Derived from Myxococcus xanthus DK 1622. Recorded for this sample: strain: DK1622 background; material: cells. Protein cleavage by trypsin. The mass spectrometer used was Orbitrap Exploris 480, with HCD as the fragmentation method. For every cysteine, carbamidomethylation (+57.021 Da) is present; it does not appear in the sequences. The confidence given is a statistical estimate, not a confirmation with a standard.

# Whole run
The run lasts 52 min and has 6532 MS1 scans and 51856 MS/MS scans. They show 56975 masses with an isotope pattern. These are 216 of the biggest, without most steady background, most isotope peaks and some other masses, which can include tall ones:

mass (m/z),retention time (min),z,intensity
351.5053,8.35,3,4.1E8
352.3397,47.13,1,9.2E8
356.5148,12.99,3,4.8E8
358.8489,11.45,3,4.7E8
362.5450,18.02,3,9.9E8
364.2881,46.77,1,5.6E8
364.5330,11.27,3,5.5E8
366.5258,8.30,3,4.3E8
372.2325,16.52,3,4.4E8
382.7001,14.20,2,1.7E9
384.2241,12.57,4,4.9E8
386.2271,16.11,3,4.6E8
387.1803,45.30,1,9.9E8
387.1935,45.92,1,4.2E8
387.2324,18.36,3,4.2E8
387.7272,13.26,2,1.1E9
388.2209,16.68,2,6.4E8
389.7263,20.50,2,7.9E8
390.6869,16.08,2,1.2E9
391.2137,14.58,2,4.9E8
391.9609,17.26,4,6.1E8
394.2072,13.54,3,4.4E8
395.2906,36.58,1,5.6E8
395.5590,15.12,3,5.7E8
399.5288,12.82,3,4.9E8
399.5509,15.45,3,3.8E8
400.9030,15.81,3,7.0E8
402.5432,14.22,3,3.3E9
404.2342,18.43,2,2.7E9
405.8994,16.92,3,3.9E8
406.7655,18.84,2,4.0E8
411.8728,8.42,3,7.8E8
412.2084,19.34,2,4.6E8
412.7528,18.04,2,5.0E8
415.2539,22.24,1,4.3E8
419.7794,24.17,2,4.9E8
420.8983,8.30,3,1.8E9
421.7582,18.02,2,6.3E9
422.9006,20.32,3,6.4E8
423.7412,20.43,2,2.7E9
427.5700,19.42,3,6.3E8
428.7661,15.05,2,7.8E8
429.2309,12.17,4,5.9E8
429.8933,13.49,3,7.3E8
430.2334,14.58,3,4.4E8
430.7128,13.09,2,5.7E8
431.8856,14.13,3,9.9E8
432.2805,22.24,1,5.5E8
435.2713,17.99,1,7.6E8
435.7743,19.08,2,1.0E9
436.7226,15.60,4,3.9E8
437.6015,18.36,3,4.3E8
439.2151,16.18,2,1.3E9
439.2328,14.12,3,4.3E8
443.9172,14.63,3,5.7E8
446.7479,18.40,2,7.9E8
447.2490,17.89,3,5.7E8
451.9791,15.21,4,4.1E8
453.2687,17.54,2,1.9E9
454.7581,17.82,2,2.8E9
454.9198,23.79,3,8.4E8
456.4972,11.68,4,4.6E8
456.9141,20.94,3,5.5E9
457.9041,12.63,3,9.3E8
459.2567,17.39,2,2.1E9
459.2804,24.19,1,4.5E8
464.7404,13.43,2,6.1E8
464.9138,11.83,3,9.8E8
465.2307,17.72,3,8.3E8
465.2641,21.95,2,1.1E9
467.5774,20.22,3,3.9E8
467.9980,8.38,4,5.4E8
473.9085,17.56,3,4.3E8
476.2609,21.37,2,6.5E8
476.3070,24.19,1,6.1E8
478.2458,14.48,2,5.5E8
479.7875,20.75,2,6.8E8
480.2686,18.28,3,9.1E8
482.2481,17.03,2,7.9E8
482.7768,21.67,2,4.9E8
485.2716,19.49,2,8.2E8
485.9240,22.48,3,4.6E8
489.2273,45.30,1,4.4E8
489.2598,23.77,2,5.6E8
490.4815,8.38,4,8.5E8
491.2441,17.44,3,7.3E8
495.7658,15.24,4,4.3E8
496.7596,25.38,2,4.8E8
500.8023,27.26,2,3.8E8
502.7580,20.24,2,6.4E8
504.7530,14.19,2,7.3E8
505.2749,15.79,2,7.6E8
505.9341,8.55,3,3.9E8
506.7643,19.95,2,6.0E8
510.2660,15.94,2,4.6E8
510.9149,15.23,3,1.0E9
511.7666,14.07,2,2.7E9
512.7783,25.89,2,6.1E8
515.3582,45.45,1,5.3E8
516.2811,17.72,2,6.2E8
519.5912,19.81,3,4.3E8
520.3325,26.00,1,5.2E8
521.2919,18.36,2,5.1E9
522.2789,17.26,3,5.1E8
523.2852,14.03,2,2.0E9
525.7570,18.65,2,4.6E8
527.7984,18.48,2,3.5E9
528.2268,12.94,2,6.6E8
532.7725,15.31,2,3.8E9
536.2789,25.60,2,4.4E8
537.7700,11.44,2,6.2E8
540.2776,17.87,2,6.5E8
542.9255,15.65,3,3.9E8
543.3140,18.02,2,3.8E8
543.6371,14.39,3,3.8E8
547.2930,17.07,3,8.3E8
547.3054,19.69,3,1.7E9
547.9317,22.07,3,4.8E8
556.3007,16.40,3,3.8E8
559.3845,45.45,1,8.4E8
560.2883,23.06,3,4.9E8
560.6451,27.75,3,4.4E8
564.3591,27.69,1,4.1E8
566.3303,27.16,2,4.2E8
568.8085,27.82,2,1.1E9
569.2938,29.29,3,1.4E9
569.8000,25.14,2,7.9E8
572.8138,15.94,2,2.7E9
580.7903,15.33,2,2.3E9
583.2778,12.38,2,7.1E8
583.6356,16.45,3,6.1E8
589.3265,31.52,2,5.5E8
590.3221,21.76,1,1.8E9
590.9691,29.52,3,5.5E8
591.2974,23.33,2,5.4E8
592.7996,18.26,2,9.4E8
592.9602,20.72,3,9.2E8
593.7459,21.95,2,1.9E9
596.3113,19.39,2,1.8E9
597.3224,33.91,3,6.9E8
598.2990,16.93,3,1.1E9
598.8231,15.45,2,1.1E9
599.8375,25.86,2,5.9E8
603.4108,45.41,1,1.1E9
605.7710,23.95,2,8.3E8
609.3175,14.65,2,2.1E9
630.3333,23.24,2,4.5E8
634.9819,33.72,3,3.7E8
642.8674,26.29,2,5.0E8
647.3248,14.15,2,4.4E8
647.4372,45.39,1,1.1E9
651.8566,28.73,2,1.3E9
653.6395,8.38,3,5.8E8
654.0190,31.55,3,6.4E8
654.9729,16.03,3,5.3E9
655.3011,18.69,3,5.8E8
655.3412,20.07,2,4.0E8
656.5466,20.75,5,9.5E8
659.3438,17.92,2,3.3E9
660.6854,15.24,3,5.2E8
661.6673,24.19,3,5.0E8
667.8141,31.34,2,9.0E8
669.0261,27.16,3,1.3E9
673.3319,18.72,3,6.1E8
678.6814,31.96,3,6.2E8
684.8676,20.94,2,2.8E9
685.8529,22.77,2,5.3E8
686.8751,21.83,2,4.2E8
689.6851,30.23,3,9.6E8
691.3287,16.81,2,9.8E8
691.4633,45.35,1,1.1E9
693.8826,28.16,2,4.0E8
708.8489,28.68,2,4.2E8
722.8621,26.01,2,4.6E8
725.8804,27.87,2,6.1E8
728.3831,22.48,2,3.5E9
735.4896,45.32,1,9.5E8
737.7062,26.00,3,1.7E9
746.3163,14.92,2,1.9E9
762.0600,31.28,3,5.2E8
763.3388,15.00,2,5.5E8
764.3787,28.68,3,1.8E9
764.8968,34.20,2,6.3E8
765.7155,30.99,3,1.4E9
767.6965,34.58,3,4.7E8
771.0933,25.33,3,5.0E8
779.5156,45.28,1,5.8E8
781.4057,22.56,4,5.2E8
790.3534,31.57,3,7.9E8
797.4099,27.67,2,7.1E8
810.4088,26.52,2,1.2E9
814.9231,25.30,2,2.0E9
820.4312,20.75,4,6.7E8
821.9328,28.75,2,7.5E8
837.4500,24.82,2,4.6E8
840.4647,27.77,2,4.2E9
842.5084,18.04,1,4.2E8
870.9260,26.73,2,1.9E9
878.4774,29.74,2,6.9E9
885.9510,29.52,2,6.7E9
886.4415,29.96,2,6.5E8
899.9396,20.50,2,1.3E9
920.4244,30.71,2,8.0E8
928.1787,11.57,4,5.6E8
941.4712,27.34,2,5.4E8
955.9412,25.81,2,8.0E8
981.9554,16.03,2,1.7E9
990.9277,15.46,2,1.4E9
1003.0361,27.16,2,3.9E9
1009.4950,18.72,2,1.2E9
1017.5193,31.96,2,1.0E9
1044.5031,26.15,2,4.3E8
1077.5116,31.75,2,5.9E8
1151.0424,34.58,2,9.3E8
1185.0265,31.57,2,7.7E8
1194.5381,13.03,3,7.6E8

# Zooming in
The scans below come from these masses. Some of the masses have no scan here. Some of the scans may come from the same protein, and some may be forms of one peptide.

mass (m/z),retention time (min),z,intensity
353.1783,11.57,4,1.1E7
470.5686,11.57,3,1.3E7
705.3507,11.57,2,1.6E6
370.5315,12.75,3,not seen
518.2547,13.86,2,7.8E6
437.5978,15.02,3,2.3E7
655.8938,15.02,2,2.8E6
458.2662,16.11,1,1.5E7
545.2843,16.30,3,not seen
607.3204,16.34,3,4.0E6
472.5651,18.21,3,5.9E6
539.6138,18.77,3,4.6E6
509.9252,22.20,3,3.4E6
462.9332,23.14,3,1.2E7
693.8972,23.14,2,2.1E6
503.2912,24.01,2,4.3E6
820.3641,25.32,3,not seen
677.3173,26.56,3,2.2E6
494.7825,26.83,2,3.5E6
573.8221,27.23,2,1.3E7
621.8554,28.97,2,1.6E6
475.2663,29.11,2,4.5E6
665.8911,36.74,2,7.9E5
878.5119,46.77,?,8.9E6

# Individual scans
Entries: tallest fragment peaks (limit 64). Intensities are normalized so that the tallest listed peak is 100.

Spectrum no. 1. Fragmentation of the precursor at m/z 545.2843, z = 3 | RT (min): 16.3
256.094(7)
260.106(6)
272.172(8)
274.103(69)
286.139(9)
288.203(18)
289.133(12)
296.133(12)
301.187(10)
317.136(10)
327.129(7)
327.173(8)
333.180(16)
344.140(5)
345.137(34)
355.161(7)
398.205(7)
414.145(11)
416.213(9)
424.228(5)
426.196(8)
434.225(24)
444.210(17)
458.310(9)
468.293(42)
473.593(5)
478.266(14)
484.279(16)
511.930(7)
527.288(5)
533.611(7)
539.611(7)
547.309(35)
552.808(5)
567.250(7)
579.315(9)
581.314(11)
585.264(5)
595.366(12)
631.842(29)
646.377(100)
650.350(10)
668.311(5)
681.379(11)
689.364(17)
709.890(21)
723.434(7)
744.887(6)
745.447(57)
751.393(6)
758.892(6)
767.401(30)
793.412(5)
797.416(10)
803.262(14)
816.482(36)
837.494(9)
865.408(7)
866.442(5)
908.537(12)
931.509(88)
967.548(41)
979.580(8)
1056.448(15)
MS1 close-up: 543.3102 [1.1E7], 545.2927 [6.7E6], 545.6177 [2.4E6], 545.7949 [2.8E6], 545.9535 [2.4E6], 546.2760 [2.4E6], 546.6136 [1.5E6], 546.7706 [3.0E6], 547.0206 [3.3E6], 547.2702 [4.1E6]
Best hit: TNGVTGHPFQHALVR (prob. 90%)
Assignments:
256.094(7) = b3-NH3
260.106(6) = unknown
272.172(8) = unknown
274.103(69) = unknown
286.139(9) = unknown
288.203(18) = unknown
289.133(12) = unknown
296.133(12) = unknown
301.187(10) = unknown
317.136(10) = unknown
327.129(7) = unknown
327.173(8) = unknown
333.180(16) = unknown
344.140(5) = unknown
345.137(34) = unknown
355.161(7) = b4-NH3
398.205(7) = unknown
414.145(11) = unknown
416.213(9) = unknown
424.228(5) = unknown
426.196(8) = unknown
434.225(24) = unknown
444.210(17) = unknown
458.310(9) = y4
468.293(42) = unknown
473.593(5) = y13³⁺
478.266(14) = unknown
484.279(16) = y8²⁺
511.930(7) = unknown
527.288(5) = unknown
533.611(7) = unknown
539.611(7) = precursor-NH3³⁺
547.309(35) = unknown
552.808(5) = y9²⁺
567.250(7) = unknown
579.315(9) = unknown
581.314(11) = y10²⁺
585.264(5) = unknown
595.366(12) = y5
631.842(29) = y11²⁺
646.377(100) = unknown
650.350(10) = unknown
668.311(5) = unknown
681.379(11) = y12²⁺
689.364(17) = unknown
709.890(21) = y13²⁺
723.434(7) = y6
744.887(6) = unknown
745.447(57) = unknown
751.393(6) = unknown
758.892(6) = unknown
767.401(30) = unknown
793.412(5) = unknown
797.416(10) = unknown
803.262(14) = unknown
816.482(36) = unknown
837.494(9) = unknown
865.408(7) = unknown
866.442(5) = unknown
908.537(12) = unknown
931.509(88) = unknown
967.548(41) = y8
979.580(8) = unknown
1056.448(15) = unknown

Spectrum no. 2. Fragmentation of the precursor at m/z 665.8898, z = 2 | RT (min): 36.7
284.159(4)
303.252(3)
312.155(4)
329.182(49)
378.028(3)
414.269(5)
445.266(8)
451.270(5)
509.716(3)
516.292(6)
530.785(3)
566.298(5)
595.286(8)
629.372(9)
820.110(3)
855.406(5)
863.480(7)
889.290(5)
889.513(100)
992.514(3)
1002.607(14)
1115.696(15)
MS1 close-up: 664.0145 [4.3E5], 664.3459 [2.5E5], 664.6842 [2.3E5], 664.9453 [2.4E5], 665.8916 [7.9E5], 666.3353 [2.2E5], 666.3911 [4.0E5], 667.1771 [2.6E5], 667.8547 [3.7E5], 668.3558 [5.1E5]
Best hit: SQLLPLIDLYR (prob. 99%)
Assignments:
284.159(4) = unknown
303.252(3) = unknown
312.155(4) = b3-NH3
329.182(49) = b3
378.028(3) = unknown
414.269(5) = unknown
445.266(8) = y7²⁺
451.270(5) = y3
509.716(3) = unknown
516.292(6) = unknown
530.785(3) = unknown
566.298(5) = y4
595.286(8) = unknown
629.372(9) = unknown
820.110(3) = unknown
855.406(5) = unknown
863.480(7) = b8-NH3
889.290(5) = unknown
889.513(100) = y7
992.514(3) = unknown
1002.607(14) = y8
1115.696(15) = y9

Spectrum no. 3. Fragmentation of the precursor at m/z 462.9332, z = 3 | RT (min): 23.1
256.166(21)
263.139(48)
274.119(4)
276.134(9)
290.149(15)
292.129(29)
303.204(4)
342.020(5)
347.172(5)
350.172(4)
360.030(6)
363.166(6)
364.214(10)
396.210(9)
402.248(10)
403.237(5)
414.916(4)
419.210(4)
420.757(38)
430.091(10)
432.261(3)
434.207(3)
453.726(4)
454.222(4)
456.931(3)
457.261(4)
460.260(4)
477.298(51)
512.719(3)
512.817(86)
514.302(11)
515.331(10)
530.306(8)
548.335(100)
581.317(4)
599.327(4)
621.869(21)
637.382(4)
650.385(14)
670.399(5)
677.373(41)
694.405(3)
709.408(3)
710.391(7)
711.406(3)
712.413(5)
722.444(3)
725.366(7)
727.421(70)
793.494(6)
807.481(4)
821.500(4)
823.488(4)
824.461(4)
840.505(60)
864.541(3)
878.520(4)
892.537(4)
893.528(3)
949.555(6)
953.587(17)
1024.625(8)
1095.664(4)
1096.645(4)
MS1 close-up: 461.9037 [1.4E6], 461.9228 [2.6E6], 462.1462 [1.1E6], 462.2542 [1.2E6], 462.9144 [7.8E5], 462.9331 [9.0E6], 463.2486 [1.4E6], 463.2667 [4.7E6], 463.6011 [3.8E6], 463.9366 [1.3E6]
Best hit: SGFAALIGRPNVGK (prob. 99%)
Assignments:
256.166(21) = int AAL
263.139(48) = unknown
274.119(4) = b3-H2O
276.134(9) = int GFA
290.149(15) = int FAA
292.129(29) = b3
303.204(4) = y3
342.020(5) = unknown
347.172(5) = int GFAA
350.172(4) = unknown
360.030(6) = unknown
363.166(6) = b4
364.214(10) = y7²⁺
396.210(9) = unknown
402.248(10) = unknown
403.237(5) = int FAAL
414.916(4) = y12³⁺
419.210(4) = unknown
420.757(38) = y8²⁺
430.091(10) = unknown
432.261(3) = unknown
434.207(3) = b5
453.726(4) = unknown
454.222(4) = unknown
456.931(3) = precursor-H2O³⁺
457.261(4) = precursor-NH3³⁺
460.260(4) = unknown
477.298(51) = y9²⁺
512.719(3) = unknown
512.817(86) = y10²⁺
514.302(11) = y5
515.331(10) = unknown
530.306(8) = unknown
548.335(100) = y11²⁺
581.317(4) = unknown
599.327(4) = unknown
621.869(21) = y12²⁺
637.382(4) = unknown
650.385(14) = y13²⁺
670.399(5) = y6
677.373(41) = unknown
694.405(3) = unknown
709.408(3) = unknown
710.391(7) = y7-NH3
711.406(3) = unknown
712.413(5) = unknown
722.444(3) = unknown
725.366(7) = unknown
727.421(70) = y7
793.494(6) = unknown
807.481(4) = unknown
821.500(4) = unknown
823.488(4) = unknown
824.461(4) = unknown
840.505(60) = y8
864.541(3) = unknown
878.520(4) = unknown
892.537(4) = unknown
893.528(3) = unknown
949.555(6) = unknown
953.587(17) = y9
1024.625(8) = y10
1095.664(4) = y11
1096.645(4) = unknown

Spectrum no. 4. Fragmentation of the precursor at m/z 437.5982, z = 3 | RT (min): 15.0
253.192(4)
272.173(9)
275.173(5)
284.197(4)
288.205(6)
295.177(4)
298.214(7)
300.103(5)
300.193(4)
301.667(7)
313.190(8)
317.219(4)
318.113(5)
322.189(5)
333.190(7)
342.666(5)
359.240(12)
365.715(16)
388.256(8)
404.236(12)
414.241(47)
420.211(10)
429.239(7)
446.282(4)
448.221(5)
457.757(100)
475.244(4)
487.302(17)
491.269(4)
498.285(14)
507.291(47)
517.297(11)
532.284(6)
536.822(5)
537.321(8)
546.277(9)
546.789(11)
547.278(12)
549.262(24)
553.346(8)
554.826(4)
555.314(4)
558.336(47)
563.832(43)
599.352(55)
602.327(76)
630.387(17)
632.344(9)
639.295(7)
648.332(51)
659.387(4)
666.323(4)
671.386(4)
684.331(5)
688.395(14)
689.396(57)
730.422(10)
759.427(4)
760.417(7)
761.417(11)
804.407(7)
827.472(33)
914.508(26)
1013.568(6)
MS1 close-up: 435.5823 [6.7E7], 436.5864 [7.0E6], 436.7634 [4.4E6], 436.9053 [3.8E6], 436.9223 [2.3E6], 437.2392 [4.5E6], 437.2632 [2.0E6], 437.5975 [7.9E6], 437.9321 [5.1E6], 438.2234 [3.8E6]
Best hit: IAIVSPKPQTTR (prob. 99%)
Assignments:
253.192(4) = unknown
272.173(9) = unknown
275.173(5) = unknown
284.197(4) = int AIV
288.205(6) = unknown
295.177(4) = int SPK-H2O
298.214(7) = b3
300.103(5) = unknown
300.193(4) = int IVS
301.667(7) = y5²⁺
313.190(8) = int SPK
317.219(4) = unknown
318.113(5) = unknown
322.189(5) = unknown
333.190(7) = unknown
342.666(5) = unknown
359.240(12) = unknown
365.715(16) = y6²⁺
388.256(8) = unknown
404.236(12) = unknown
414.241(47) = y7²⁺
420.211(10) = unknown
429.239(7) = unknown
446.282(4) = unknown
448.221(5) = unknown
457.757(100) = y8²⁺
475.244(4) = unknown
487.302(17) = unknown
491.269(4) = unknown
498.285(14) = y9-H2O²⁺
507.291(47) = y9²⁺
517.297(11) = unknown
532.284(6) = unknown
536.822(5) = unknown
537.321(8) = unknown
546.277(9) = unknown
546.789(11) = unknown
547.278(12) = unknown
549.262(24) = unknown
553.346(8) = unknown
554.826(4) = y10-H2O²⁺
555.314(4) = unknown
558.336(47) = unknown
563.832(43) = y10²⁺
599.352(55) = y11²⁺
602.327(76) = y5
630.387(17) = unknown
632.344(9) = unknown
639.295(7) = unknown
648.332(51) = unknown
659.387(4) = unknown
666.323(4) = unknown
671.386(4) = unknown
684.331(5) = unknown
688.395(14) = unknown
689.396(57) = unknown
730.422(10) = y6
759.427(4) = unknown
760.417(7) = unknown
761.417(11) = unknown
804.407(7) = unknown
827.472(33) = y7
914.508(26) = y8
1013.568(6) = y9

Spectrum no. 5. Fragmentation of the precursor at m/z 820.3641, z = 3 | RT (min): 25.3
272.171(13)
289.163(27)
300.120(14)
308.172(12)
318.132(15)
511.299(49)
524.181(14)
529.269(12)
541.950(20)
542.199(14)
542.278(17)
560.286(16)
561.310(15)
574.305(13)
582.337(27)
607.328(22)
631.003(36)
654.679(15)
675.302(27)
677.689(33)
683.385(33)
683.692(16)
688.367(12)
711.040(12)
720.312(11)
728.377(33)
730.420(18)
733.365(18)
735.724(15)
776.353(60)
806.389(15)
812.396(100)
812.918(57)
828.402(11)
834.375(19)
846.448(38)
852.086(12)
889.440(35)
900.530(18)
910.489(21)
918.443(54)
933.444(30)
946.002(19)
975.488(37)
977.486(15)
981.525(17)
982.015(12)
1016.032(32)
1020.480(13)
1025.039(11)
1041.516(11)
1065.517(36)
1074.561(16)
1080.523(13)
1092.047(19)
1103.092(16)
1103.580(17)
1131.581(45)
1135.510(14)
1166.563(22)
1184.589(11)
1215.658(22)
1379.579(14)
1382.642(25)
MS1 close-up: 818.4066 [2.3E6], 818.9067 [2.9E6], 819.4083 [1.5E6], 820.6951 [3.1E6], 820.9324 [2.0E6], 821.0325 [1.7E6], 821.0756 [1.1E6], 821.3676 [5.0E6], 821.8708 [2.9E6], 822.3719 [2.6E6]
Best hit: GHLPEGENVFDEDMLTDQQER (prob. 99%)
Assignments:
272.171(13) = unknown
289.163(27) = unknown
300.120(14) = unknown
308.172(12) = b3
318.132(15) = unknown
511.299(49) = unknown
524.181(14) = unknown
529.269(12) = unknown
541.950(20) = unknown
542.199(14) = unknown
542.278(17) = unknown
560.286(16) = y4
561.310(15) = unknown
574.305(13) = unknown
582.337(27) = unknown
607.328(22) = unknown
631.003(36) = unknown
654.679(15) = unknown
675.302(27) = y5
677.689(33) = unknown
683.385(33) = unknown
683.692(16) = unknown
688.367(12) = unknown
711.040(12) = unknown
720.312(11) = b13²⁺
728.377(33) = unknown
730.420(18) = unknown
733.365(18) = unknown
735.724(15) = unknown
776.353(60) = y6
806.389(15) = unknown
812.396(100) = unknown
812.918(57) = unknown
828.402(11) = unknown
834.375(19) = b8
846.448(38) = unknown
852.086(12) = unknown
889.440(35) = y7
900.530(18) = unknown
910.489(21) = unknown
918.443(54) = unknown
933.444(30) = b9
946.002(19) = unknown
975.488(37) = unknown
977.486(15) = unknown
981.525(17) = unknown
982.015(12) = unknown
1016.032(32) = unknown
1020.480(13) = y8
1025.039(11) = unknown
1041.516(11) = unknown
1065.517(36) = unknown
1074.561(16) = unknown
1080.523(13) = b10
1092.047(19) = unknown
1103.092(16) = unknown
1103.580(17) = unknown
1131.581(45) = unknown
1135.510(14) = y9
1166.563(22) = unknown
1184.589(11) = unknown
1215.658(22) = unknown
1379.579(14) = y11
1382.642(25) = unknown

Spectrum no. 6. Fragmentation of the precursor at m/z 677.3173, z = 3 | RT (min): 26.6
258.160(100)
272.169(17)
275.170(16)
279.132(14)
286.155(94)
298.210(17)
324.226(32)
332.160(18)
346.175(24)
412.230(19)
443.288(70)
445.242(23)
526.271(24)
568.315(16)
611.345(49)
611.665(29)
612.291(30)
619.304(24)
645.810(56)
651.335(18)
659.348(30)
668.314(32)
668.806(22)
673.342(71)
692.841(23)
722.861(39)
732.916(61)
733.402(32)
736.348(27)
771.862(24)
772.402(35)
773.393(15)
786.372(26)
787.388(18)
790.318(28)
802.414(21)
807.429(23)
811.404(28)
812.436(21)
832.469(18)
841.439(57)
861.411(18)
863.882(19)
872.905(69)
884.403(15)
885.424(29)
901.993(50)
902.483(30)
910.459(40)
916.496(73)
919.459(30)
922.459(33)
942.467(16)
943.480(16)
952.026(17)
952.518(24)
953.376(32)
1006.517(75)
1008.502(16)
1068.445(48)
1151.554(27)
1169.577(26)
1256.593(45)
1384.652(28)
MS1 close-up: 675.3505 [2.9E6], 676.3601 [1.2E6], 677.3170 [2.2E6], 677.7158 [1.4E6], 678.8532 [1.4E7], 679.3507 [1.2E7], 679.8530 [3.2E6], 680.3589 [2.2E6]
Best hit: VWSDASGASYSFVFNHAGK (prob. 99%)
Assignments:
258.160(100) = a2
272.169(17) = unknown
275.170(16) = y3
279.132(14) = unknown
286.155(94) = b2
298.210(17) = unknown
324.226(32) = unknown
332.160(18) = unknown
346.175(24) = unknown
412.230(19) = y4
443.288(70) = unknown
445.242(23) = unknown
526.271(24) = y5
568.315(16) = unknown
611.345(49) = unknown
611.665(29) = unknown
612.291(30) = unknown
619.304(24) = unknown
645.810(56) = unknown
651.335(18) = unknown
659.348(30) = unknown
668.314(32) = unknown
668.806(22) = unknown
673.342(71) = y6
692.841(23) = y13²⁺
722.861(39) = unknown
732.916(61) = unknown
733.402(32) = unknown
736.348(27) = y14²⁺
771.862(24) = y15²⁺
772.402(35) = y7
773.393(15) = unknown
786.372(26) = unknown
787.388(18) = unknown
790.318(28) = unknown
802.414(21) = unknown
807.429(23) = unknown
811.404(28) = unknown
812.436(21) = unknown
832.469(18) = unknown
841.439(57) = unknown
861.411(18) = unknown
863.882(19) = y17-H2O²⁺
872.905(69) = y17²⁺
884.403(15) = unknown
885.424(29) = unknown
901.993(50) = unknown
902.483(30) = unknown
910.459(40) = unknown
916.496(73) = unknown
919.459(30) = unknown
922.459(33) = unknown
942.467(16) = unknown
943.480(16) = unknown
952.026(17) = unknown
952.518(24) = unknown
953.376(32) = unknown
1006.517(75) = y9
1008.502(16) = unknown
1068.445(48) = unknown
1151.554(27) = y10-H2O
1169.577(26) = y10
1256.593(45) = y11
1384.652(28) = y13

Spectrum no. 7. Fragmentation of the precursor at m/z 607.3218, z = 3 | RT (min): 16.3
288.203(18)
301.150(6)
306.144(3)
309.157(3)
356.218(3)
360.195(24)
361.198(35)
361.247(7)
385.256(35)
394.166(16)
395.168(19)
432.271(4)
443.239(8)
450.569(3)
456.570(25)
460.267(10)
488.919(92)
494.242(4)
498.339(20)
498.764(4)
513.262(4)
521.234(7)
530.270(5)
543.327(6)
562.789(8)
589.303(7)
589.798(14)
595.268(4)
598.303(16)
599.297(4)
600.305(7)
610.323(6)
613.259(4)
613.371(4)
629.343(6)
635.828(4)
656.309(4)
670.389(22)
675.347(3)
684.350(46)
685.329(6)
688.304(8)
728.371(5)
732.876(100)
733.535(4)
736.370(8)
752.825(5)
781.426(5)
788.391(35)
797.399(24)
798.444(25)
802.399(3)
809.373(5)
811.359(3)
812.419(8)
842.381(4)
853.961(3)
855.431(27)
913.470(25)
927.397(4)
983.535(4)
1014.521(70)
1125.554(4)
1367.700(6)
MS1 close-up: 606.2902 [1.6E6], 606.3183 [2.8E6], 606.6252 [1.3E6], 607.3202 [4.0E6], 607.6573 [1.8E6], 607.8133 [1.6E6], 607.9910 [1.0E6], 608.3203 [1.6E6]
Best hit: LIEPPASEKPEVSPGNR (prob. 99%)
Assignments:
288.203(18) = unknown
301.150(6) = unknown
306.144(3) = unknown
309.157(3) = unknown
356.218(3) = b3
360.195(24) = unknown
361.198(35) = unknown
361.247(7) = unknown
385.256(35) = unknown
394.166(16) = unknown
395.168(19) = unknown
432.271(4) = unknown
443.239(8) = y4
450.569(3) = unknown
456.570(25) = unknown
460.267(10) = unknown
488.919(92) = y14³⁺
494.242(4) = unknown
498.339(20) = unknown
498.764(4) = unknown
513.262(4) = unknown
521.234(7) = unknown
530.270(5) = y5
543.327(6) = unknown
562.789(8) = unknown
589.303(7) = unknown
589.798(14) = unknown
595.268(4) = unknown
598.303(16) = unknown
599.297(4) = unknown
600.305(7) = y11²⁺
610.323(6) = int PPASEK
613.259(4) = unknown
613.371(4) = unknown
629.343(6) = y6
635.828(4) = y12²⁺
656.309(4) = unknown
670.389(22) = unknown
675.347(3) = y13-H2O²⁺
684.350(46) = y13²⁺
685.329(6) = unknown
688.304(8) = unknown
728.371(5) = unknown
732.876(100) = y14²⁺
733.535(4) = unknown
736.370(8) = unknown
752.825(5) = unknown
781.426(5) = unknown
788.391(35) = y15-H2O²⁺
797.399(24) = y15²⁺
798.444(25) = unknown
802.399(3) = unknown
809.373(5) = unknown
811.359(3) = unknown
812.419(8) = unknown
842.381(4) = unknown
853.961(3) = unknown
855.431(27) = y8
913.470(25) = unknown
927.397(4) = unknown
983.535(4) = y9
1014.521(70) = unknown
1125.554(4) = unknown
1367.700(6) = y13

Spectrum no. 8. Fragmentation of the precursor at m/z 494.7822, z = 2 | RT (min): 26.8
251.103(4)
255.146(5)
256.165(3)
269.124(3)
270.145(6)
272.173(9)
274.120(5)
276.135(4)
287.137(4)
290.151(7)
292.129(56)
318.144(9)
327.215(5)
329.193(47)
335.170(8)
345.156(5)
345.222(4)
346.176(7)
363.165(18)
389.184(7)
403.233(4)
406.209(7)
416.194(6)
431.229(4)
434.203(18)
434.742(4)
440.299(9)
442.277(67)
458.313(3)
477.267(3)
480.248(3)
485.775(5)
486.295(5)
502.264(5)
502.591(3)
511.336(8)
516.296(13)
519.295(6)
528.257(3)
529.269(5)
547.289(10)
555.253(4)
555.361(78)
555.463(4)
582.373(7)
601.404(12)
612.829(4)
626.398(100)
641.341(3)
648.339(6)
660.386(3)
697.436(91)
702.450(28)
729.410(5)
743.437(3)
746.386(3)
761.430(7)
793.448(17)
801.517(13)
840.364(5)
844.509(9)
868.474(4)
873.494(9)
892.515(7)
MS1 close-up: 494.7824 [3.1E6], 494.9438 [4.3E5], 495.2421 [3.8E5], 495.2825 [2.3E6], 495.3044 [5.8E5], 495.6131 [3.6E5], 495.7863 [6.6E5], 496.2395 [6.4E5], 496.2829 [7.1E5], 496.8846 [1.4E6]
Compared with scan 3, the neutral mass is about 398.23 Da lighter. Shared peaks include scan 3's b3, b4 and b5. Shifted by that mass: scan 3's y6 to 272.173 (y2 here), y7 to 329.193 (y3 here), y8 to 442.277 (y4 here), y9 to 555.361 (y5 here), y10 to 626.398 (y6 here).
Best hit: SGFAALIGRP (prob. 99%)
Assignments:
251.103(4) = unknown
255.146(5) = y2-NH3
256.165(3) = int AAL
269.124(3) = unknown
270.145(6) = unknown
272.173(9) = y2
274.120(5) = b3-H2O
276.135(4) = int GFA
287.137(4) = unknown
290.151(7) = int FAA
292.129(56) = b3
318.144(9) = unknown
327.215(5) = int IGR
329.193(47) = y3
335.170(8) = a4
345.156(5) = b4-H2O
345.222(4) = unknown
346.176(7) = unknown
363.165(18) = b4
389.184(7) = unknown
403.233(4) = int FAAL
406.209(7) = a5
416.194(6) = b5-H2O
431.229(4) = unknown
434.203(18) = b5
434.742(4) = unknown
440.299(9) = int LIGR
442.277(67) = y4
458.313(3) = unknown
477.267(3) = unknown
480.248(3) = unknown
485.775(5) = precursor-H2O²⁺
486.295(5) = unknown
502.264(5) = unknown
502.591(3) = unknown
511.336(8) = unknown
516.296(13) = unknown
519.295(6) = a6
528.257(3) = unknown
529.269(5) = unknown
547.289(10) = b6
555.253(4) = unknown
555.361(78) = y5
555.463(4) = unknown
582.373(7) = unknown
601.404(12) = unknown
612.829(4) = unknown
626.398(100) = y6
641.341(3) = unknown
648.339(6) = unknown
660.386(3) = unknown
697.436(91) = y7
702.450(28) = unknown
729.410(5) = unknown
743.437(3) = unknown
746.386(3) = unknown
761.430(7) = unknown
793.448(17) = unknown
801.517(13) = unknown
840.364(5) = unknown
844.509(9) = y8
868.474(4) = unknown
873.494(9) = b9
892.515(7) = unknown

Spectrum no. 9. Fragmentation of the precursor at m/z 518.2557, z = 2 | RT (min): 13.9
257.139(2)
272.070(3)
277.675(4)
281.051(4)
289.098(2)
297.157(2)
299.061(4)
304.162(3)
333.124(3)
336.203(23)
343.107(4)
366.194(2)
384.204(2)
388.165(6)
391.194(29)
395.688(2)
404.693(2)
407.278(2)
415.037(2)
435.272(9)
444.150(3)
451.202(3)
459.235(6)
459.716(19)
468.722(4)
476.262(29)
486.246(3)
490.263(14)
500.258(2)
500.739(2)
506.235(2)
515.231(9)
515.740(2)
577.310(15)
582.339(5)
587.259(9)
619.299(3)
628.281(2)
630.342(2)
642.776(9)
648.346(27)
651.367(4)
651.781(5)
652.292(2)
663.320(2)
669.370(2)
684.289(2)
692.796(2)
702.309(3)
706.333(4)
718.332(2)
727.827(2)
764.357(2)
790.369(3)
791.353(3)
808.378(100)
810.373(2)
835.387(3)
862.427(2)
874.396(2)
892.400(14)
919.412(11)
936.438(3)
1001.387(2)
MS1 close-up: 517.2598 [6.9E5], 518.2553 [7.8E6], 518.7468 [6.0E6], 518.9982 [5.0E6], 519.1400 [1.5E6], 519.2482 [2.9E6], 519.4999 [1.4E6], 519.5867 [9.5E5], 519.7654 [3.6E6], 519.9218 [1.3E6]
Best hit: VQCATPGFR (prob. 99%)
Assignments:
257.139(2) = unknown
272.070(3) = unknown
277.675(4) = unknown
281.051(4) = unknown
289.098(2) = int QC
297.157(2) = unknown
299.061(4) = unknown
304.162(3) = unknown
333.124(3) = int CAT
336.203(23) = unknown
343.107(4) = unknown
366.194(2) = unknown
384.204(2) = unknown
388.165(6) = b3
391.194(29) = unknown
395.688(2) = y7-H2O²⁺
404.693(2) = y7²⁺
407.278(2) = unknown
415.037(2) = unknown
435.272(9) = unknown
444.150(3) = unknown
451.202(3) = unknown
459.235(6) = y4-NH3
459.716(19) = y8-H2O²⁺
468.722(4) = y8²⁺
476.262(29) = y4
486.246(3) = unknown
490.263(14) = unknown
500.258(2) = unknown
500.739(2) = unknown
506.235(2) = unknown
515.231(9) = unknown
515.740(2) = unknown
577.310(15) = y5
582.339(5) = unknown
587.259(9) = unknown
619.299(3) = unknown
628.281(2) = unknown
630.342(2) = y6-H2O
642.776(9) = unknown
648.346(27) = y6
651.367(4) = unknown
651.781(5) = unknown
652.292(2) = unknown
663.320(2) = unknown
669.370(2) = unknown
684.289(2) = unknown
692.796(2) = unknown
702.309(3) = unknown
706.333(4) = unknown
718.332(2) = unknown
727.827(2) = unknown
764.357(2) = unknown
790.369(3) = y7-H2O
791.353(3) = y7-NH3
808.378(100) = y7
810.373(2) = unknown
835.387(3) = unknown
862.427(2) = unknown
874.396(2) = unknown
892.400(14) = unknown
919.412(11) = y8-NH3
936.438(3) = y8
1001.387(2) = unknown
Apparently also in the isolation window: VVHVFSTEGSHGESEVSER, charge 4, m/z 518.75; its peaks: 304.162 (y2), 336.203 (b3), 391.194 (y3), 435.272 (b4), 490.263 (y4), 582.339 (b5), 669.370 (b6), 706.333 (y6), 892.400 (y8)

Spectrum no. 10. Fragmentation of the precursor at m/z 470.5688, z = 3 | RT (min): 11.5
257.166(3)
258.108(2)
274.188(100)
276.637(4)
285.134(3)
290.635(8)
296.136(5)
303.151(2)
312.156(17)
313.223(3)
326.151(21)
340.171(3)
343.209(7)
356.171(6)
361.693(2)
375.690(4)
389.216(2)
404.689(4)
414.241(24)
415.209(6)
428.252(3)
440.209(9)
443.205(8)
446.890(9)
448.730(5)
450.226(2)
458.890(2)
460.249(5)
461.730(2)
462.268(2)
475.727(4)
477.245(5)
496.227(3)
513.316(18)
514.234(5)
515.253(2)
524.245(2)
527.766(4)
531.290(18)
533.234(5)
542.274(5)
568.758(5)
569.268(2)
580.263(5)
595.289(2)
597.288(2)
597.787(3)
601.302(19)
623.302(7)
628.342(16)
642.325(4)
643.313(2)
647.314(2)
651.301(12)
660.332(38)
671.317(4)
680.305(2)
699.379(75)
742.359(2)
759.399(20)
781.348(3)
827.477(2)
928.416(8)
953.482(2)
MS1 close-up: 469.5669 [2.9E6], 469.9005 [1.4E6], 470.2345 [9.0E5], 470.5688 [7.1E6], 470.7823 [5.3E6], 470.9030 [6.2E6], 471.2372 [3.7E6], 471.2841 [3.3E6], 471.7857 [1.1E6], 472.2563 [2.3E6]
Best hit: AHFTGHVEAADVR (prob. 99%)
Assignments:
257.166(3) = unknown
258.108(2) = int AAD
274.188(100) = y2
276.637(4) = unknown
285.134(3) = int HF
290.635(8) = unknown
296.136(5) = int TGH
303.151(2) = unknown
312.156(17) = unknown
313.223(3) = unknown
326.151(21) = b6²⁺
340.171(3) = unknown
343.209(7) = unknown
356.171(6) = b3
361.693(2) = unknown
375.690(4) = b7²⁺
389.216(2) = y3
404.689(4) = unknown
414.241(24) = unknown
415.209(6) = unknown
428.252(3) = unknown
440.209(9) = b8²⁺
443.205(8) = int HFTG
446.890(9) = y12³⁺
448.730(5) = y8²⁺
450.226(2) = unknown
458.890(2) = unknown
460.249(5) = y4
461.730(2) = unknown
462.268(2) = unknown
475.727(4) = b9²⁺
477.245(5) = y9²⁺
496.227(3) = b5-H2O
513.316(18) = unknown
514.234(5) = unknown
515.253(2) = unknown
524.245(2) = unknown
527.766(4) = y10²⁺
531.290(18) = y5
533.234(5) = unknown
542.274(5) = unknown
568.758(5) = b11²⁺
569.268(2) = unknown
580.263(5) = unknown
595.289(2) = unknown
597.288(2) = unknown
597.787(3) = unknown
601.302(19) = y11²⁺
623.302(7) = a6
628.342(16) = unknown
642.325(4) = y6-H2O
643.313(2) = unknown
647.314(2) = unknown
651.301(12) = b6
660.332(38) = y6
671.317(4) = unknown
680.305(2) = unknown
699.379(75) = unknown
742.359(2) = unknown
759.399(20) = y7
781.348(3) = unknown
827.477(2) = unknown
928.416(8) = unknown
953.482(2) = y9
Apparently also in the isolation window: LKADGIPAR, charge 2, m/z 470.78; its peaks: 313.223 (b3), 343.209 (y3), 428.252 (b4), 513.316 (y5), 628.342 (y6), 699.379 (y7), 827.477 (y8)

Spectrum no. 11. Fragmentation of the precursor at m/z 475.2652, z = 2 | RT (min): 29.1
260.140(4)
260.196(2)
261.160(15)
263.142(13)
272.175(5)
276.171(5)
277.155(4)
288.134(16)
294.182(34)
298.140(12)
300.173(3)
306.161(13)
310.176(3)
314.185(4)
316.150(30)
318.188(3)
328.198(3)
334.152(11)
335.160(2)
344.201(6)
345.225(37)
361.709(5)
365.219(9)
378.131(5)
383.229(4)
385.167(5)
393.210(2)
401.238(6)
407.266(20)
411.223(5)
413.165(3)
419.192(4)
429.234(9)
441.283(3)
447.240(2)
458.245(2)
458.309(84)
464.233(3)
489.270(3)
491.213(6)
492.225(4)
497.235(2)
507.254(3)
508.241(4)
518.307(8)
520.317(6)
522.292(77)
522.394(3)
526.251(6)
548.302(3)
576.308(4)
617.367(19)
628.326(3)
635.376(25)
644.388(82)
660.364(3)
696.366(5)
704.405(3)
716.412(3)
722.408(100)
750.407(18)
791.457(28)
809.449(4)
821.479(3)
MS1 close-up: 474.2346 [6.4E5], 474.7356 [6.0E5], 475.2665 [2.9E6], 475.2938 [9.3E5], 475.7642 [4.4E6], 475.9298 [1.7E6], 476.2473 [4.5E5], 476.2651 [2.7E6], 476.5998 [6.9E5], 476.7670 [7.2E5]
Best hit: GTFWLVAR (prob. 80%)
Assignments:
260.140(4) = unknown
260.196(2) = unknown
261.160(15) = unknown
263.142(13) = unknown
272.175(5) = unknown
276.171(5) = unknown
277.155(4) = unknown
288.134(16) = b3-H2O
294.182(34) = unknown
298.140(12) = unknown
300.173(3) = unknown
306.161(13) = unknown
310.176(3) = unknown
314.185(4) = y5-NH3²⁺
316.150(30) = unknown
318.188(3) = unknown
328.198(3) = y3-NH3
334.152(11) = unknown
335.160(2) = unknown
344.201(6) = unknown
345.225(37) = y3
361.709(5) = unknown
365.219(9) = unknown
378.131(5) = unknown
383.229(4) = unknown
385.167(5) = unknown
393.210(2) = unknown
401.238(6) = unknown
407.266(20) = unknown
411.223(5) = unknown
413.165(3) = unknown
419.192(4) = unknown
429.234(9) = unknown
441.283(3) = y4-NH3
447.240(2) = int FWL
458.245(2) = unknown
458.309(84) = y4
464.233(3) = a4
489.270(3) = unknown
491.213(6) = unknown
492.225(4) = b4
497.235(2) = unknown
507.254(3) = unknown
508.241(4) = unknown
518.307(8) = unknown
520.317(6) = unknown
522.292(77) = unknown
522.394(3) = unknown
526.251(6) = unknown
548.302(3) = unknown
576.308(4) = unknown
617.367(19) = unknown
628.326(3) = unknown
635.376(25) = unknown
644.388(82) = y5
660.364(3) = unknown
696.366(5) = unknown
704.405(3) = unknown
716.412(3) = unknown
722.408(100) = unknown
750.407(18) = unknown
791.457(28) = y6
809.449(4) = unknown
821.479(3) = unknown

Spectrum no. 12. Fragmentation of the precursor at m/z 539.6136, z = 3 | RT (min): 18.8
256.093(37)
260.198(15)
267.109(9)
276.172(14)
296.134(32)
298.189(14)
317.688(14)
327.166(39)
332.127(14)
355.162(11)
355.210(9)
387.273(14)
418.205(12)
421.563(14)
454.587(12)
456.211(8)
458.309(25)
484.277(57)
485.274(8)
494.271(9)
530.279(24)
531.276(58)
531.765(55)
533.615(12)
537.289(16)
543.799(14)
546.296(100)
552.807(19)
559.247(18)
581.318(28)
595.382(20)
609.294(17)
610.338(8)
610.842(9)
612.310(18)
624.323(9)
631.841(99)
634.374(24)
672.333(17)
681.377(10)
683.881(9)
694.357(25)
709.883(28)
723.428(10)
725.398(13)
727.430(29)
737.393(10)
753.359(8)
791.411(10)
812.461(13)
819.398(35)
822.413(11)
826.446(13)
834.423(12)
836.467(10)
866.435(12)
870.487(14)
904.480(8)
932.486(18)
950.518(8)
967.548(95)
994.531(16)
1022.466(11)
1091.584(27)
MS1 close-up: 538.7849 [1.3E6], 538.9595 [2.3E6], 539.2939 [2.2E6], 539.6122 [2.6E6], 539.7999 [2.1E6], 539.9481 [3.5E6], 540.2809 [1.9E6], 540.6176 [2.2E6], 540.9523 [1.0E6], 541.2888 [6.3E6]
Against scan 1, this peptide measures about 17.01 Da lighter. The peaks in common include scan 1's y6, y8, y8²⁺, y9²⁺, y10²⁺, y11²⁺, y12²⁺ and y13²⁺.
Best hit: TN(-17.03)GVTGHPFQHALVR (prob. 75%)
Assignments:
256.093(37) = b3
260.198(15) = unknown
267.109(9) = unknown
276.172(14) = unknown
296.134(32) = int TGH
298.189(14) = y5²⁺
317.688(14) = unknown
327.166(39) = a4
332.127(14) = unknown
355.162(11) = b4
355.210(9) = unknown
387.273(14) = y3
418.205(12) = unknown
421.563(14) = unknown
454.587(12) = y12³⁺
456.211(8) = b5
458.309(25) = y4
484.277(57) = y8²⁺
485.274(8) = unknown
494.271(9) = unknown
530.279(24) = unknown
531.276(58) = unknown
531.765(55) = unknown
533.615(12) = precursor-H2O³⁺
537.289(16) = unknown
543.799(14) = unknown
546.296(100) = unknown
552.807(19) = y9²⁺
559.247(18) = unknown
581.318(28) = y10²⁺
595.382(20) = unknown
609.294(17) = unknown
610.338(8) = unknown
610.842(9) = unknown
612.310(18) = unknown
624.323(9) = unknown
631.841(99) = y11²⁺
634.374(24) = unknown
672.333(17) = b13²⁺
681.377(10) = y12²⁺
683.881(9) = unknown
694.357(25) = unknown
709.883(28) = y13²⁺
723.428(10) = y6
725.398(13) = unknown
727.430(29) = unknown
737.393(10) = unknown
753.359(8) = unknown
791.411(10) = unknown
812.461(13) = unknown
819.398(35) = unknown
822.413(11) = unknown
826.446(13) = unknown
834.423(12) = unknown
836.467(10) = unknown
866.435(12) = unknown
870.487(14) = y7
904.480(8) = unknown
932.486(18) = unknown
950.518(8) = y8-NH3
967.548(95) = y8
994.531(16) = unknown
1022.466(11) = b10
1091.584(27) = unknown

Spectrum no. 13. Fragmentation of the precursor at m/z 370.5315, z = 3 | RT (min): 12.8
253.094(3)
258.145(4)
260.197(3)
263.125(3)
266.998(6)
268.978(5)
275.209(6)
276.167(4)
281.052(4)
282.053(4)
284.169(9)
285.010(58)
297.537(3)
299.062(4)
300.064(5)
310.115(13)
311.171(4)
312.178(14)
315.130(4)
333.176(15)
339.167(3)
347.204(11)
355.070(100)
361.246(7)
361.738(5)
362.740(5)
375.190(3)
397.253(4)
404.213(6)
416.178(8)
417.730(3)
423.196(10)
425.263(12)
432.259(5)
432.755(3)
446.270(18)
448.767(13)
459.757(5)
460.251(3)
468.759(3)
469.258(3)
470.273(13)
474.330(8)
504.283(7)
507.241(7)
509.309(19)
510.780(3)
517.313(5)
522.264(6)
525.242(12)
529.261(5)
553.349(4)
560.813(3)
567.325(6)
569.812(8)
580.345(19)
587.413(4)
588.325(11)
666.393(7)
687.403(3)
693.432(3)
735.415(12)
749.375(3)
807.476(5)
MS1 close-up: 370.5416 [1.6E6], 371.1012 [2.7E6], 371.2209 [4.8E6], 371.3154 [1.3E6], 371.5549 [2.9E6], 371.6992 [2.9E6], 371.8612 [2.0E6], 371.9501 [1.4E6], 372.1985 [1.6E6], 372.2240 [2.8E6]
Best hit: GHDIVYIHR (prob. 90%)
Assignments:
253.094(3) = unknown
258.145(4) = unknown
260.197(3) = unknown
263.125(3) = unknown
266.998(6) = unknown
268.978(5) = unknown
275.209(6) = unknown
276.167(4) = unknown
281.052(4) = unknown
282.053(4) = unknown
284.169(9) = unknown
285.010(58) = unknown
297.537(3) = unknown
299.062(4) = unknown
300.064(5) = unknown
310.115(13) = b3
311.171(4) = unknown
312.178(14) = y2
315.130(4) = unknown
333.176(15) = unknown
339.167(3) = unknown
347.204(11) = unknown
355.070(100) = unknown
361.246(7) = unknown
361.738(5) = unknown
362.740(5) = unknown
375.190(3) = unknown
397.253(4) = unknown
404.213(6) = unknown
416.178(8) = unknown
417.730(3) = unknown
423.196(10) = b4
425.263(12) = y3
432.259(5) = unknown
432.755(3) = unknown
446.270(18) = unknown
448.767(13) = unknown
459.757(5) = unknown
460.251(3) = unknown
468.759(3) = unknown
469.258(3) = unknown
470.273(13) = unknown
474.330(8) = unknown
504.283(7) = unknown
507.241(7) = unknown
509.309(19) = unknown
510.780(3) = unknown
517.313(5) = unknown
522.264(6) = b5
525.242(12) = unknown
529.261(5) = unknown
553.349(4) = unknown
560.813(3) = unknown
567.325(6) = unknown
569.812(8) = unknown
580.345(19) = unknown
587.413(4) = unknown
588.325(11) = y4
666.393(7) = unknown
687.403(3) = y5
693.432(3) = unknown
735.415(12) = unknown
749.375(3) = unknown
807.476(5) = unknown
Apparently also in the isolation window: TAENIASFKK, charge 3, m/z 370.21; its peaks: 275.209 (y2), 416.178 (b4), 509.309 (y4), 529.261 (b5), 580.345 (y5), 693.432 (y6), 807.476 (y7)

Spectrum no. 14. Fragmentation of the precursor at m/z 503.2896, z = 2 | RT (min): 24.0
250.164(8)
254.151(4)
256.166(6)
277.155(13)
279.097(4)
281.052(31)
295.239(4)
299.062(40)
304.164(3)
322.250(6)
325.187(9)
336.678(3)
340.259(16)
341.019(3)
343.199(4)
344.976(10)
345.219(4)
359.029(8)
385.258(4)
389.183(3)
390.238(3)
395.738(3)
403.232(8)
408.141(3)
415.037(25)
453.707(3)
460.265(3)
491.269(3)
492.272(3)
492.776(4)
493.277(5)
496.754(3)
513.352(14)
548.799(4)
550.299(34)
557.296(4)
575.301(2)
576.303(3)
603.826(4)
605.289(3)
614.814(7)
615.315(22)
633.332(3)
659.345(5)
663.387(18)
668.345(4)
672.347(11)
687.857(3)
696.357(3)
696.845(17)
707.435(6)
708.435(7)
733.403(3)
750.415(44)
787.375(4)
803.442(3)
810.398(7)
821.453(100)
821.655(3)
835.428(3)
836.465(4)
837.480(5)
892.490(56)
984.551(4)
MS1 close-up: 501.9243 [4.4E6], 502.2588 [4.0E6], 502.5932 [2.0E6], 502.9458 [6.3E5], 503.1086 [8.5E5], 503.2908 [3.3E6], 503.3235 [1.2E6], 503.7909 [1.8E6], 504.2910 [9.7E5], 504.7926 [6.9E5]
Best hit: IAASIFVER (prob. 99%)
Assignments:
250.164(8) = unknown
254.151(4) = unknown
256.166(6) = b3
277.155(13) = unknown
279.097(4) = unknown
281.052(31) = unknown
295.239(4) = unknown
299.062(40) = unknown
304.164(3) = y2
322.250(6) = unknown
325.187(9) = b4-H2O
336.678(3) = unknown
340.259(16) = unknown
341.019(3) = unknown
343.199(4) = b4
344.976(10) = unknown
345.219(4) = unknown
359.029(8) = unknown
385.258(4) = unknown
389.183(3) = unknown
390.238(3) = unknown
395.738(3) = unknown
403.232(8) = y3
408.141(3) = unknown
415.037(25) = unknown
453.707(3) = unknown
460.265(3) = unknown
491.269(3) = unknown
492.272(3) = unknown
492.776(4) = unknown
493.277(5) = unknown
496.754(3) = unknown
513.352(14) = unknown
548.799(4) = unknown
550.299(34) = y4
557.296(4) = unknown
575.301(2) = unknown
576.303(3) = unknown
603.826(4) = unknown
605.289(3) = unknown
614.814(7) = unknown
615.315(22) = unknown
633.332(3) = unknown
659.345(5) = unknown
663.387(18) = y5
668.345(4) = unknown
672.347(11) = unknown
687.857(3) = unknown
696.357(3) = unknown
696.845(17) = unknown
707.435(6) = unknown
708.435(7) = unknown
733.403(3) = unknown
750.415(44) = y6
787.375(4) = unknown
803.442(3) = y7-H2O
810.398(7) = unknown
821.453(100) = y7
821.655(3) = unknown
835.428(3) = unknown
836.465(4) = unknown
837.480(5) = unknown
892.490(56) = y8
984.551(4) = unknown

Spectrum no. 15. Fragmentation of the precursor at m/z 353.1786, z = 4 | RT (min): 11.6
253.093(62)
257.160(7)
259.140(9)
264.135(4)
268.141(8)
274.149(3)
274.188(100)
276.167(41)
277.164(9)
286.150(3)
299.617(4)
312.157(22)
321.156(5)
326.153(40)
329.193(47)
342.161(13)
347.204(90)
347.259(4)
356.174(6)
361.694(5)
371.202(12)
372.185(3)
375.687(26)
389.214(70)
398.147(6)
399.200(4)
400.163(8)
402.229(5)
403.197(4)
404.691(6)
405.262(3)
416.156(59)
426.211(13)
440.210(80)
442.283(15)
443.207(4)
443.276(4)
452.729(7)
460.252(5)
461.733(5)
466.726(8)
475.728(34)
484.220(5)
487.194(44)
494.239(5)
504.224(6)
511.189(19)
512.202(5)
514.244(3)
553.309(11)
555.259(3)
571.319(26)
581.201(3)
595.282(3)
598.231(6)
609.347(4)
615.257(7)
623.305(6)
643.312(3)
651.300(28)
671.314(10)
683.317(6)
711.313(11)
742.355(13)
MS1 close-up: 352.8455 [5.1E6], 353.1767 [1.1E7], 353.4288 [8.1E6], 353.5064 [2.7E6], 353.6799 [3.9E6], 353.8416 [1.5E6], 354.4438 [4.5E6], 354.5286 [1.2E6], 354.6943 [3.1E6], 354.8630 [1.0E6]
Same neutral mass as scan 10, at another charge and at about the same time. Shared peaks include that scan's b6, b6²⁺, b7²⁺, b8²⁺, b9²⁺, y2, y3 and y4.
Best hit: AHFTGHVEAADVR (prob. 99%)
Assignments:
253.093(62) = unknown
257.160(7) = y2-NH3
259.140(9) = unknown
264.135(4) = unknown
268.141(8) = unknown
274.149(3) = unknown
274.188(100) = y2
276.167(41) = unknown
277.164(9) = unknown
286.150(3) = unknown
299.617(4) = unknown
312.157(22) = unknown
321.156(5) = unknown
326.153(40) = b6²⁺
329.193(47) = unknown
342.161(13) = unknown
347.204(90) = unknown
347.259(4) = unknown
356.174(6) = b3
361.694(5) = unknown
371.202(12) = y3-H2O
372.185(3) = y3-NH3
375.687(26) = b7²⁺
389.214(70) = y3
398.147(6) = unknown
399.200(4) = unknown
400.163(8) = unknown
402.229(5) = unknown
403.197(4) = unknown
404.691(6) = unknown
405.262(3) = unknown
416.156(59) = unknown
426.211(13) = unknown
440.210(80) = b8²⁺
442.283(15) = unknown
443.207(4) = int HFTG
443.276(4) = unknown
452.729(7) = unknown
460.252(5) = y4
461.733(5) = unknown
466.726(8) = b9-H2O²⁺
475.728(34) = b9²⁺
484.220(5) = unknown
487.194(44) = unknown
494.239(5) = unknown
504.224(6) = unknown
511.189(19) = unknown
512.202(5) = unknown
514.244(3) = b5
553.309(11) = unknown
555.259(3) = unknown
571.319(26) = unknown
581.201(3) = unknown
595.282(3) = unknown
598.231(6) = unknown
609.347(4) = unknown
615.257(7) = unknown
623.305(6) = a6
643.312(3) = unknown
651.300(28) = b6
671.314(10) = unknown
683.317(6) = unknown
711.313(11) = unknown
742.355(13) = unknown

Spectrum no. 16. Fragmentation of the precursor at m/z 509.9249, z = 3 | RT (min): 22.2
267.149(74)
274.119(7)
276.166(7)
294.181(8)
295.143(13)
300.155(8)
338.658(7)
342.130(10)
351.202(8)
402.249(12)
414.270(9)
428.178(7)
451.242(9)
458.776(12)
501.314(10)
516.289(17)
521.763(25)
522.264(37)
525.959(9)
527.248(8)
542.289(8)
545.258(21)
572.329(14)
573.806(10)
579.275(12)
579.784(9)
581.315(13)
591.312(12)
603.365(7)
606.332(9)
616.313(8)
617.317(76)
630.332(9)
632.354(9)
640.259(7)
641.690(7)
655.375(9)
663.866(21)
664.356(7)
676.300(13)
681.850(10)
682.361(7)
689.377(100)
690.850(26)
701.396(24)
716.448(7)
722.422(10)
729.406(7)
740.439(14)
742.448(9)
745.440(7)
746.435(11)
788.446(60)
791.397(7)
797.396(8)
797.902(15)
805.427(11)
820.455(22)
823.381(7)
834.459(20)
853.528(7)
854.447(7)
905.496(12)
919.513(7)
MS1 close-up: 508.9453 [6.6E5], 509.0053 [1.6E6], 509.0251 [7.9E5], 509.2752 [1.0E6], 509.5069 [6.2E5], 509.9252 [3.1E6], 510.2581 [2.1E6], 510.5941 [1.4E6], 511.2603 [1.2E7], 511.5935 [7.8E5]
Best hit: FFSDDKVGMVQVR (prob. 99%)
Assignments:
267.149(74) = a2
274.119(7) = unknown
276.166(7) = unknown
294.181(8) = unknown
295.143(13) = b2
300.155(8) = unknown
338.658(7) = unknown
342.130(10) = unknown
351.202(8) = unknown
402.249(12) = y3
414.270(9) = unknown
428.178(7) = unknown
451.242(9) = unknown
458.776(12) = y8²⁺
501.314(10) = y4
516.289(17) = y9²⁺
521.763(25) = unknown
522.264(37) = unknown
525.959(9) = unknown
527.248(8) = unknown
542.289(8) = unknown
545.258(21) = unknown
572.329(14) = unknown
573.806(10) = y10²⁺
579.275(12) = unknown
579.784(9) = unknown
581.315(13) = unknown
591.312(12) = unknown
603.365(7) = unknown
606.332(9) = unknown
616.313(8) = unknown
617.317(76) = y11²⁺
630.332(9) = unknown
632.354(9) = y5
640.259(7) = unknown
641.690(7) = unknown
655.375(9) = unknown
663.866(21) = unknown
664.356(7) = unknown
676.300(13) = unknown
681.850(10) = y12-H2O²⁺
682.361(7) = unknown
689.377(100) = y6
690.850(26) = y12²⁺
701.396(24) = unknown
716.448(7) = unknown
722.422(10) = unknown
729.406(7) = unknown
740.439(14) = unknown
742.448(9) = unknown
745.440(7) = unknown
746.435(11) = unknown
788.446(60) = y7
791.397(7) = unknown
797.396(8) = unknown
797.902(15) = unknown
805.427(11) = unknown
820.455(22) = unknown
823.381(7) = unknown
834.459(20) = unknown
853.528(7) = unknown
854.447(7) = unknown
905.496(12) = unknown
919.513(7) = unknown

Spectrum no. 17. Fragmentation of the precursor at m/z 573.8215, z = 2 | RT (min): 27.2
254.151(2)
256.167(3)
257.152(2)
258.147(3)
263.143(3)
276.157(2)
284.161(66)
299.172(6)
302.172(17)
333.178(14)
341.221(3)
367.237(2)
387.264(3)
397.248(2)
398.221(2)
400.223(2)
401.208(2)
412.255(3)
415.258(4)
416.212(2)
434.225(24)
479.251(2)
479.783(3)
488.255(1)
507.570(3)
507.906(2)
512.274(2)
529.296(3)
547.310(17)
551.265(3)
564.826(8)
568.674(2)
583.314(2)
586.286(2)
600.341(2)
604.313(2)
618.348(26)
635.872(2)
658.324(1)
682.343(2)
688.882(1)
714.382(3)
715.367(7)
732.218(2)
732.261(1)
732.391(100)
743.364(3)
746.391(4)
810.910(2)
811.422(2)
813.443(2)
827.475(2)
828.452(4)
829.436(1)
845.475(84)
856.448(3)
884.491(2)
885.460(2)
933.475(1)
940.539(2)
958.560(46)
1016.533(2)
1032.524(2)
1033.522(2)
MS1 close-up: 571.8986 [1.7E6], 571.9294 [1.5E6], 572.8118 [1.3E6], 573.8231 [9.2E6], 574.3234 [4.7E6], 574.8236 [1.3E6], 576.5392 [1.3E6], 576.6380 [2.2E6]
Best hit: STLLNALTGEK (prob. 99%)
Assignments:
254.151(2) = unknown
256.167(3) = unknown
257.152(2) = unknown
258.147(3) = y2-H2O
263.143(3) = unknown
276.157(2) = y2
284.161(66) = b3-H2O
299.172(6) = int LNA
302.172(17) = b3
333.178(14) = y3
341.221(3) = int LLN
367.237(2) = unknown
387.264(3) = a4
397.248(2) = b4-H2O
398.221(2) = unknown
400.223(2) = int NALT
401.208(2) = unknown
412.255(3) = int LLNA
415.258(4) = b4
416.212(2) = y4-H2O
434.225(24) = y4
479.251(2) = unknown
479.783(3) = y9²⁺
488.255(1) = unknown
507.570(3) = unknown
507.906(2) = unknown
512.274(2) = b5-NH3
529.296(3) = b5
547.310(17) = y5
551.265(3) = unknown
564.826(8) = unknown
568.674(2) = unknown
583.314(2) = b6-NH3
586.286(2) = unknown
600.341(2) = b6
604.313(2) = unknown
618.348(26) = y6
635.872(2) = unknown
658.324(1) = unknown
682.343(2) = unknown
688.882(1) = unknown
714.382(3) = y7-H2O
715.367(7) = y7-NH3
732.218(2) = unknown
732.261(1) = unknown
732.391(100) = y7
743.364(3) = unknown
746.391(4) = unknown
810.910(2) = unknown
811.422(2) = unknown
813.443(2) = unknown
827.475(2) = unknown
828.452(4) = y8-NH3
829.436(1) = unknown
845.475(84) = y8
856.448(3) = unknown
884.491(2) = unknown
885.460(2) = unknown
933.475(1) = unknown
940.539(2) = unknown
958.560(46) = y9
1016.533(2) = unknown
1032.524(2) = unknown
1033.522(2) = unknown

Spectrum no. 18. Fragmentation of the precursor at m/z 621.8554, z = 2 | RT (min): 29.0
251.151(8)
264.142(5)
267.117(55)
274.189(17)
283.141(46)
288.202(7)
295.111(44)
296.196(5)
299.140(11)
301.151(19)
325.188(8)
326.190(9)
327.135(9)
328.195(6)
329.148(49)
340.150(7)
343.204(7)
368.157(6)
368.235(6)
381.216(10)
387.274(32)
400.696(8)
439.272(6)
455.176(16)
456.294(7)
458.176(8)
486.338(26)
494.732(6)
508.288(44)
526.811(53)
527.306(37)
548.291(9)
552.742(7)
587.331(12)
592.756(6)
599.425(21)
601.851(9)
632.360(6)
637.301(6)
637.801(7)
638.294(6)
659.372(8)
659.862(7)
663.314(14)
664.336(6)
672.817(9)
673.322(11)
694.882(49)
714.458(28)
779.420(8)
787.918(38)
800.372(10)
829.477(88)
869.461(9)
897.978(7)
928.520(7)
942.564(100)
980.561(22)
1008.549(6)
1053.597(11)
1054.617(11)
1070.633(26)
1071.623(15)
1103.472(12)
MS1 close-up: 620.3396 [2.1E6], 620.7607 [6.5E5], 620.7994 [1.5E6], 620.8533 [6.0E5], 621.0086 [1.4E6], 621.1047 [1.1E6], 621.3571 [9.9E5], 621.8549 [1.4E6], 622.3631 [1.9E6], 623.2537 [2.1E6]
Best hit: ATQLDDLVLVR (prob. 99%)
Assignments:
251.151(8) = unknown
264.142(5) = unknown
267.117(55) = unknown
274.189(17) = y2
283.141(46) = b3-H2O
288.202(7) = unknown
295.111(44) = unknown
296.196(5) = unknown
299.140(11) = unknown
301.151(19) = b3
325.188(8) = unknown
326.190(9) = unknown
327.135(9) = unknown
328.195(6) = unknown
329.148(49) = unknown
340.150(7) = unknown
343.204(7) = unknown
368.157(6) = unknown
368.235(6) = unknown
381.216(10) = unknown
387.274(32) = y3
400.696(8) = unknown
439.272(6) = unknown
455.176(16) = unknown
456.294(7) = unknown
458.176(8) = unknown
486.338(26) = y4
494.732(6) = unknown
508.288(44) = unknown
526.811(53) = y9-H2O²⁺
527.306(37) = y9-NH3²⁺
548.291(9) = unknown
552.742(7) = unknown
587.331(12) = unknown
592.756(6) = unknown
599.425(21) = y5
601.851(9) = unknown
632.360(6) = unknown
637.301(6) = unknown
637.801(7) = unknown
638.294(6) = unknown
659.372(8) = unknown
659.862(7) = unknown
663.314(14) = unknown
664.336(6) = unknown
672.817(9) = unknown
673.322(11) = unknown
694.882(49) = unknown
714.458(28) = y6
779.420(8) = unknown
787.918(38) = unknown
800.372(10) = unknown
829.477(88) = y7
869.461(9) = unknown
897.978(7) = unknown
928.520(7) = unknown
942.564(100) = y8
980.561(22) = unknown
1008.549(6) = unknown
1053.597(11) = y9-NH3
1054.617(11) = unknown
1070.633(26) = y9
1071.623(15) = unknown
1103.472(12) = unknown

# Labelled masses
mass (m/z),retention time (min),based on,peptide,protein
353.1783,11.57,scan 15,AHFTGHVEAADVR,Uncharacterized protein (Q1DBE2)
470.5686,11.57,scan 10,AHFTGHVEAADVR,Uncharacterized protein (Q1DBE2)
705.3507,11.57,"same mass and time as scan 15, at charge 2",AHFTGHVEAADVR,Uncharacterized protein (Q1DBE2)
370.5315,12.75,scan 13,GHDIVYIHR,"Glycosyl transferase, group 2 (Q1D0E6)"
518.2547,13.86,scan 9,VQCATPGFR,Uncharacterized protein (Q1DBE2)
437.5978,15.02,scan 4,IAIVSPKPQTTR,era
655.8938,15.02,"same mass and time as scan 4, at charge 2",IAIVSPKPQTTR,era
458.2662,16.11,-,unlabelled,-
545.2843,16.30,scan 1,TNGVTGHPFQHALVR,Uncharacterized protein (Q1DBE2)
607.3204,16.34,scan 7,LIEPPASEKPEVSPGNR,era
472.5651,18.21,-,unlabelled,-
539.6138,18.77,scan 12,TN(-17.03)GVTGHPFQHALVR (uncertain),"Uncharacterized protein (Q1DBE2), if the peptide is right"
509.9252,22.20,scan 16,FFSDDKVGMVQVR,"Glycosyl transferase, group 2 (Q1D0E6)"
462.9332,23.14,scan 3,SGFAALIGRPNVGK,era
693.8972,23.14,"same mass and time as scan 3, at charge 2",SGFAALIGRPNVGK,era
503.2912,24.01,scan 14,IAASIFVER,era
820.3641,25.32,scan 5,GHLPEGENVFDEDMLTDQQER,era
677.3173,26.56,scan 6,VWSDASGASYSFVFNHAGK,Uncharacterized protein (Q1DBE2)
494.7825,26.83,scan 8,SGFAALIGRP,era
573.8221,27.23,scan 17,STLLNALTGEK,era
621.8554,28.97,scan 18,ATQLDDLVLVR,Uncharacterized protein (Q1DBE2)
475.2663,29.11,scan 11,GTFWLVAR (uncertain),"Uncharacterized protein (Q1DBE2), if the peptide is right"
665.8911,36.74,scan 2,SQLLPLIDLYR,era
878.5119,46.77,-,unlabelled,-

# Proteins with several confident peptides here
- Scans 1, 6, 9, 10, 15 and 18: 5 peptides of Uncharacterized protein (MXAN_1783, Q1DBE2). These scans cover residues 42-69, 109-119 and 185-212 of its 252 residues. Scans 11 and 12 may belong here too.
- Scans 2, 3, 4, 5, 7, 8, 14 and 17: 8 peptides of GTPase Era (era, Q1D5X6). These scans cover residues 9-45, 95-111, 137-147, 175-195 and 247-255 of its 314 residues.
- Scans 13 and 16: 2 peptides of Glycosyl transferase, group 2 (MXAN_5740, Q1D0E6). These scans cover residues 110-118 and 161-173 of its 507 residues.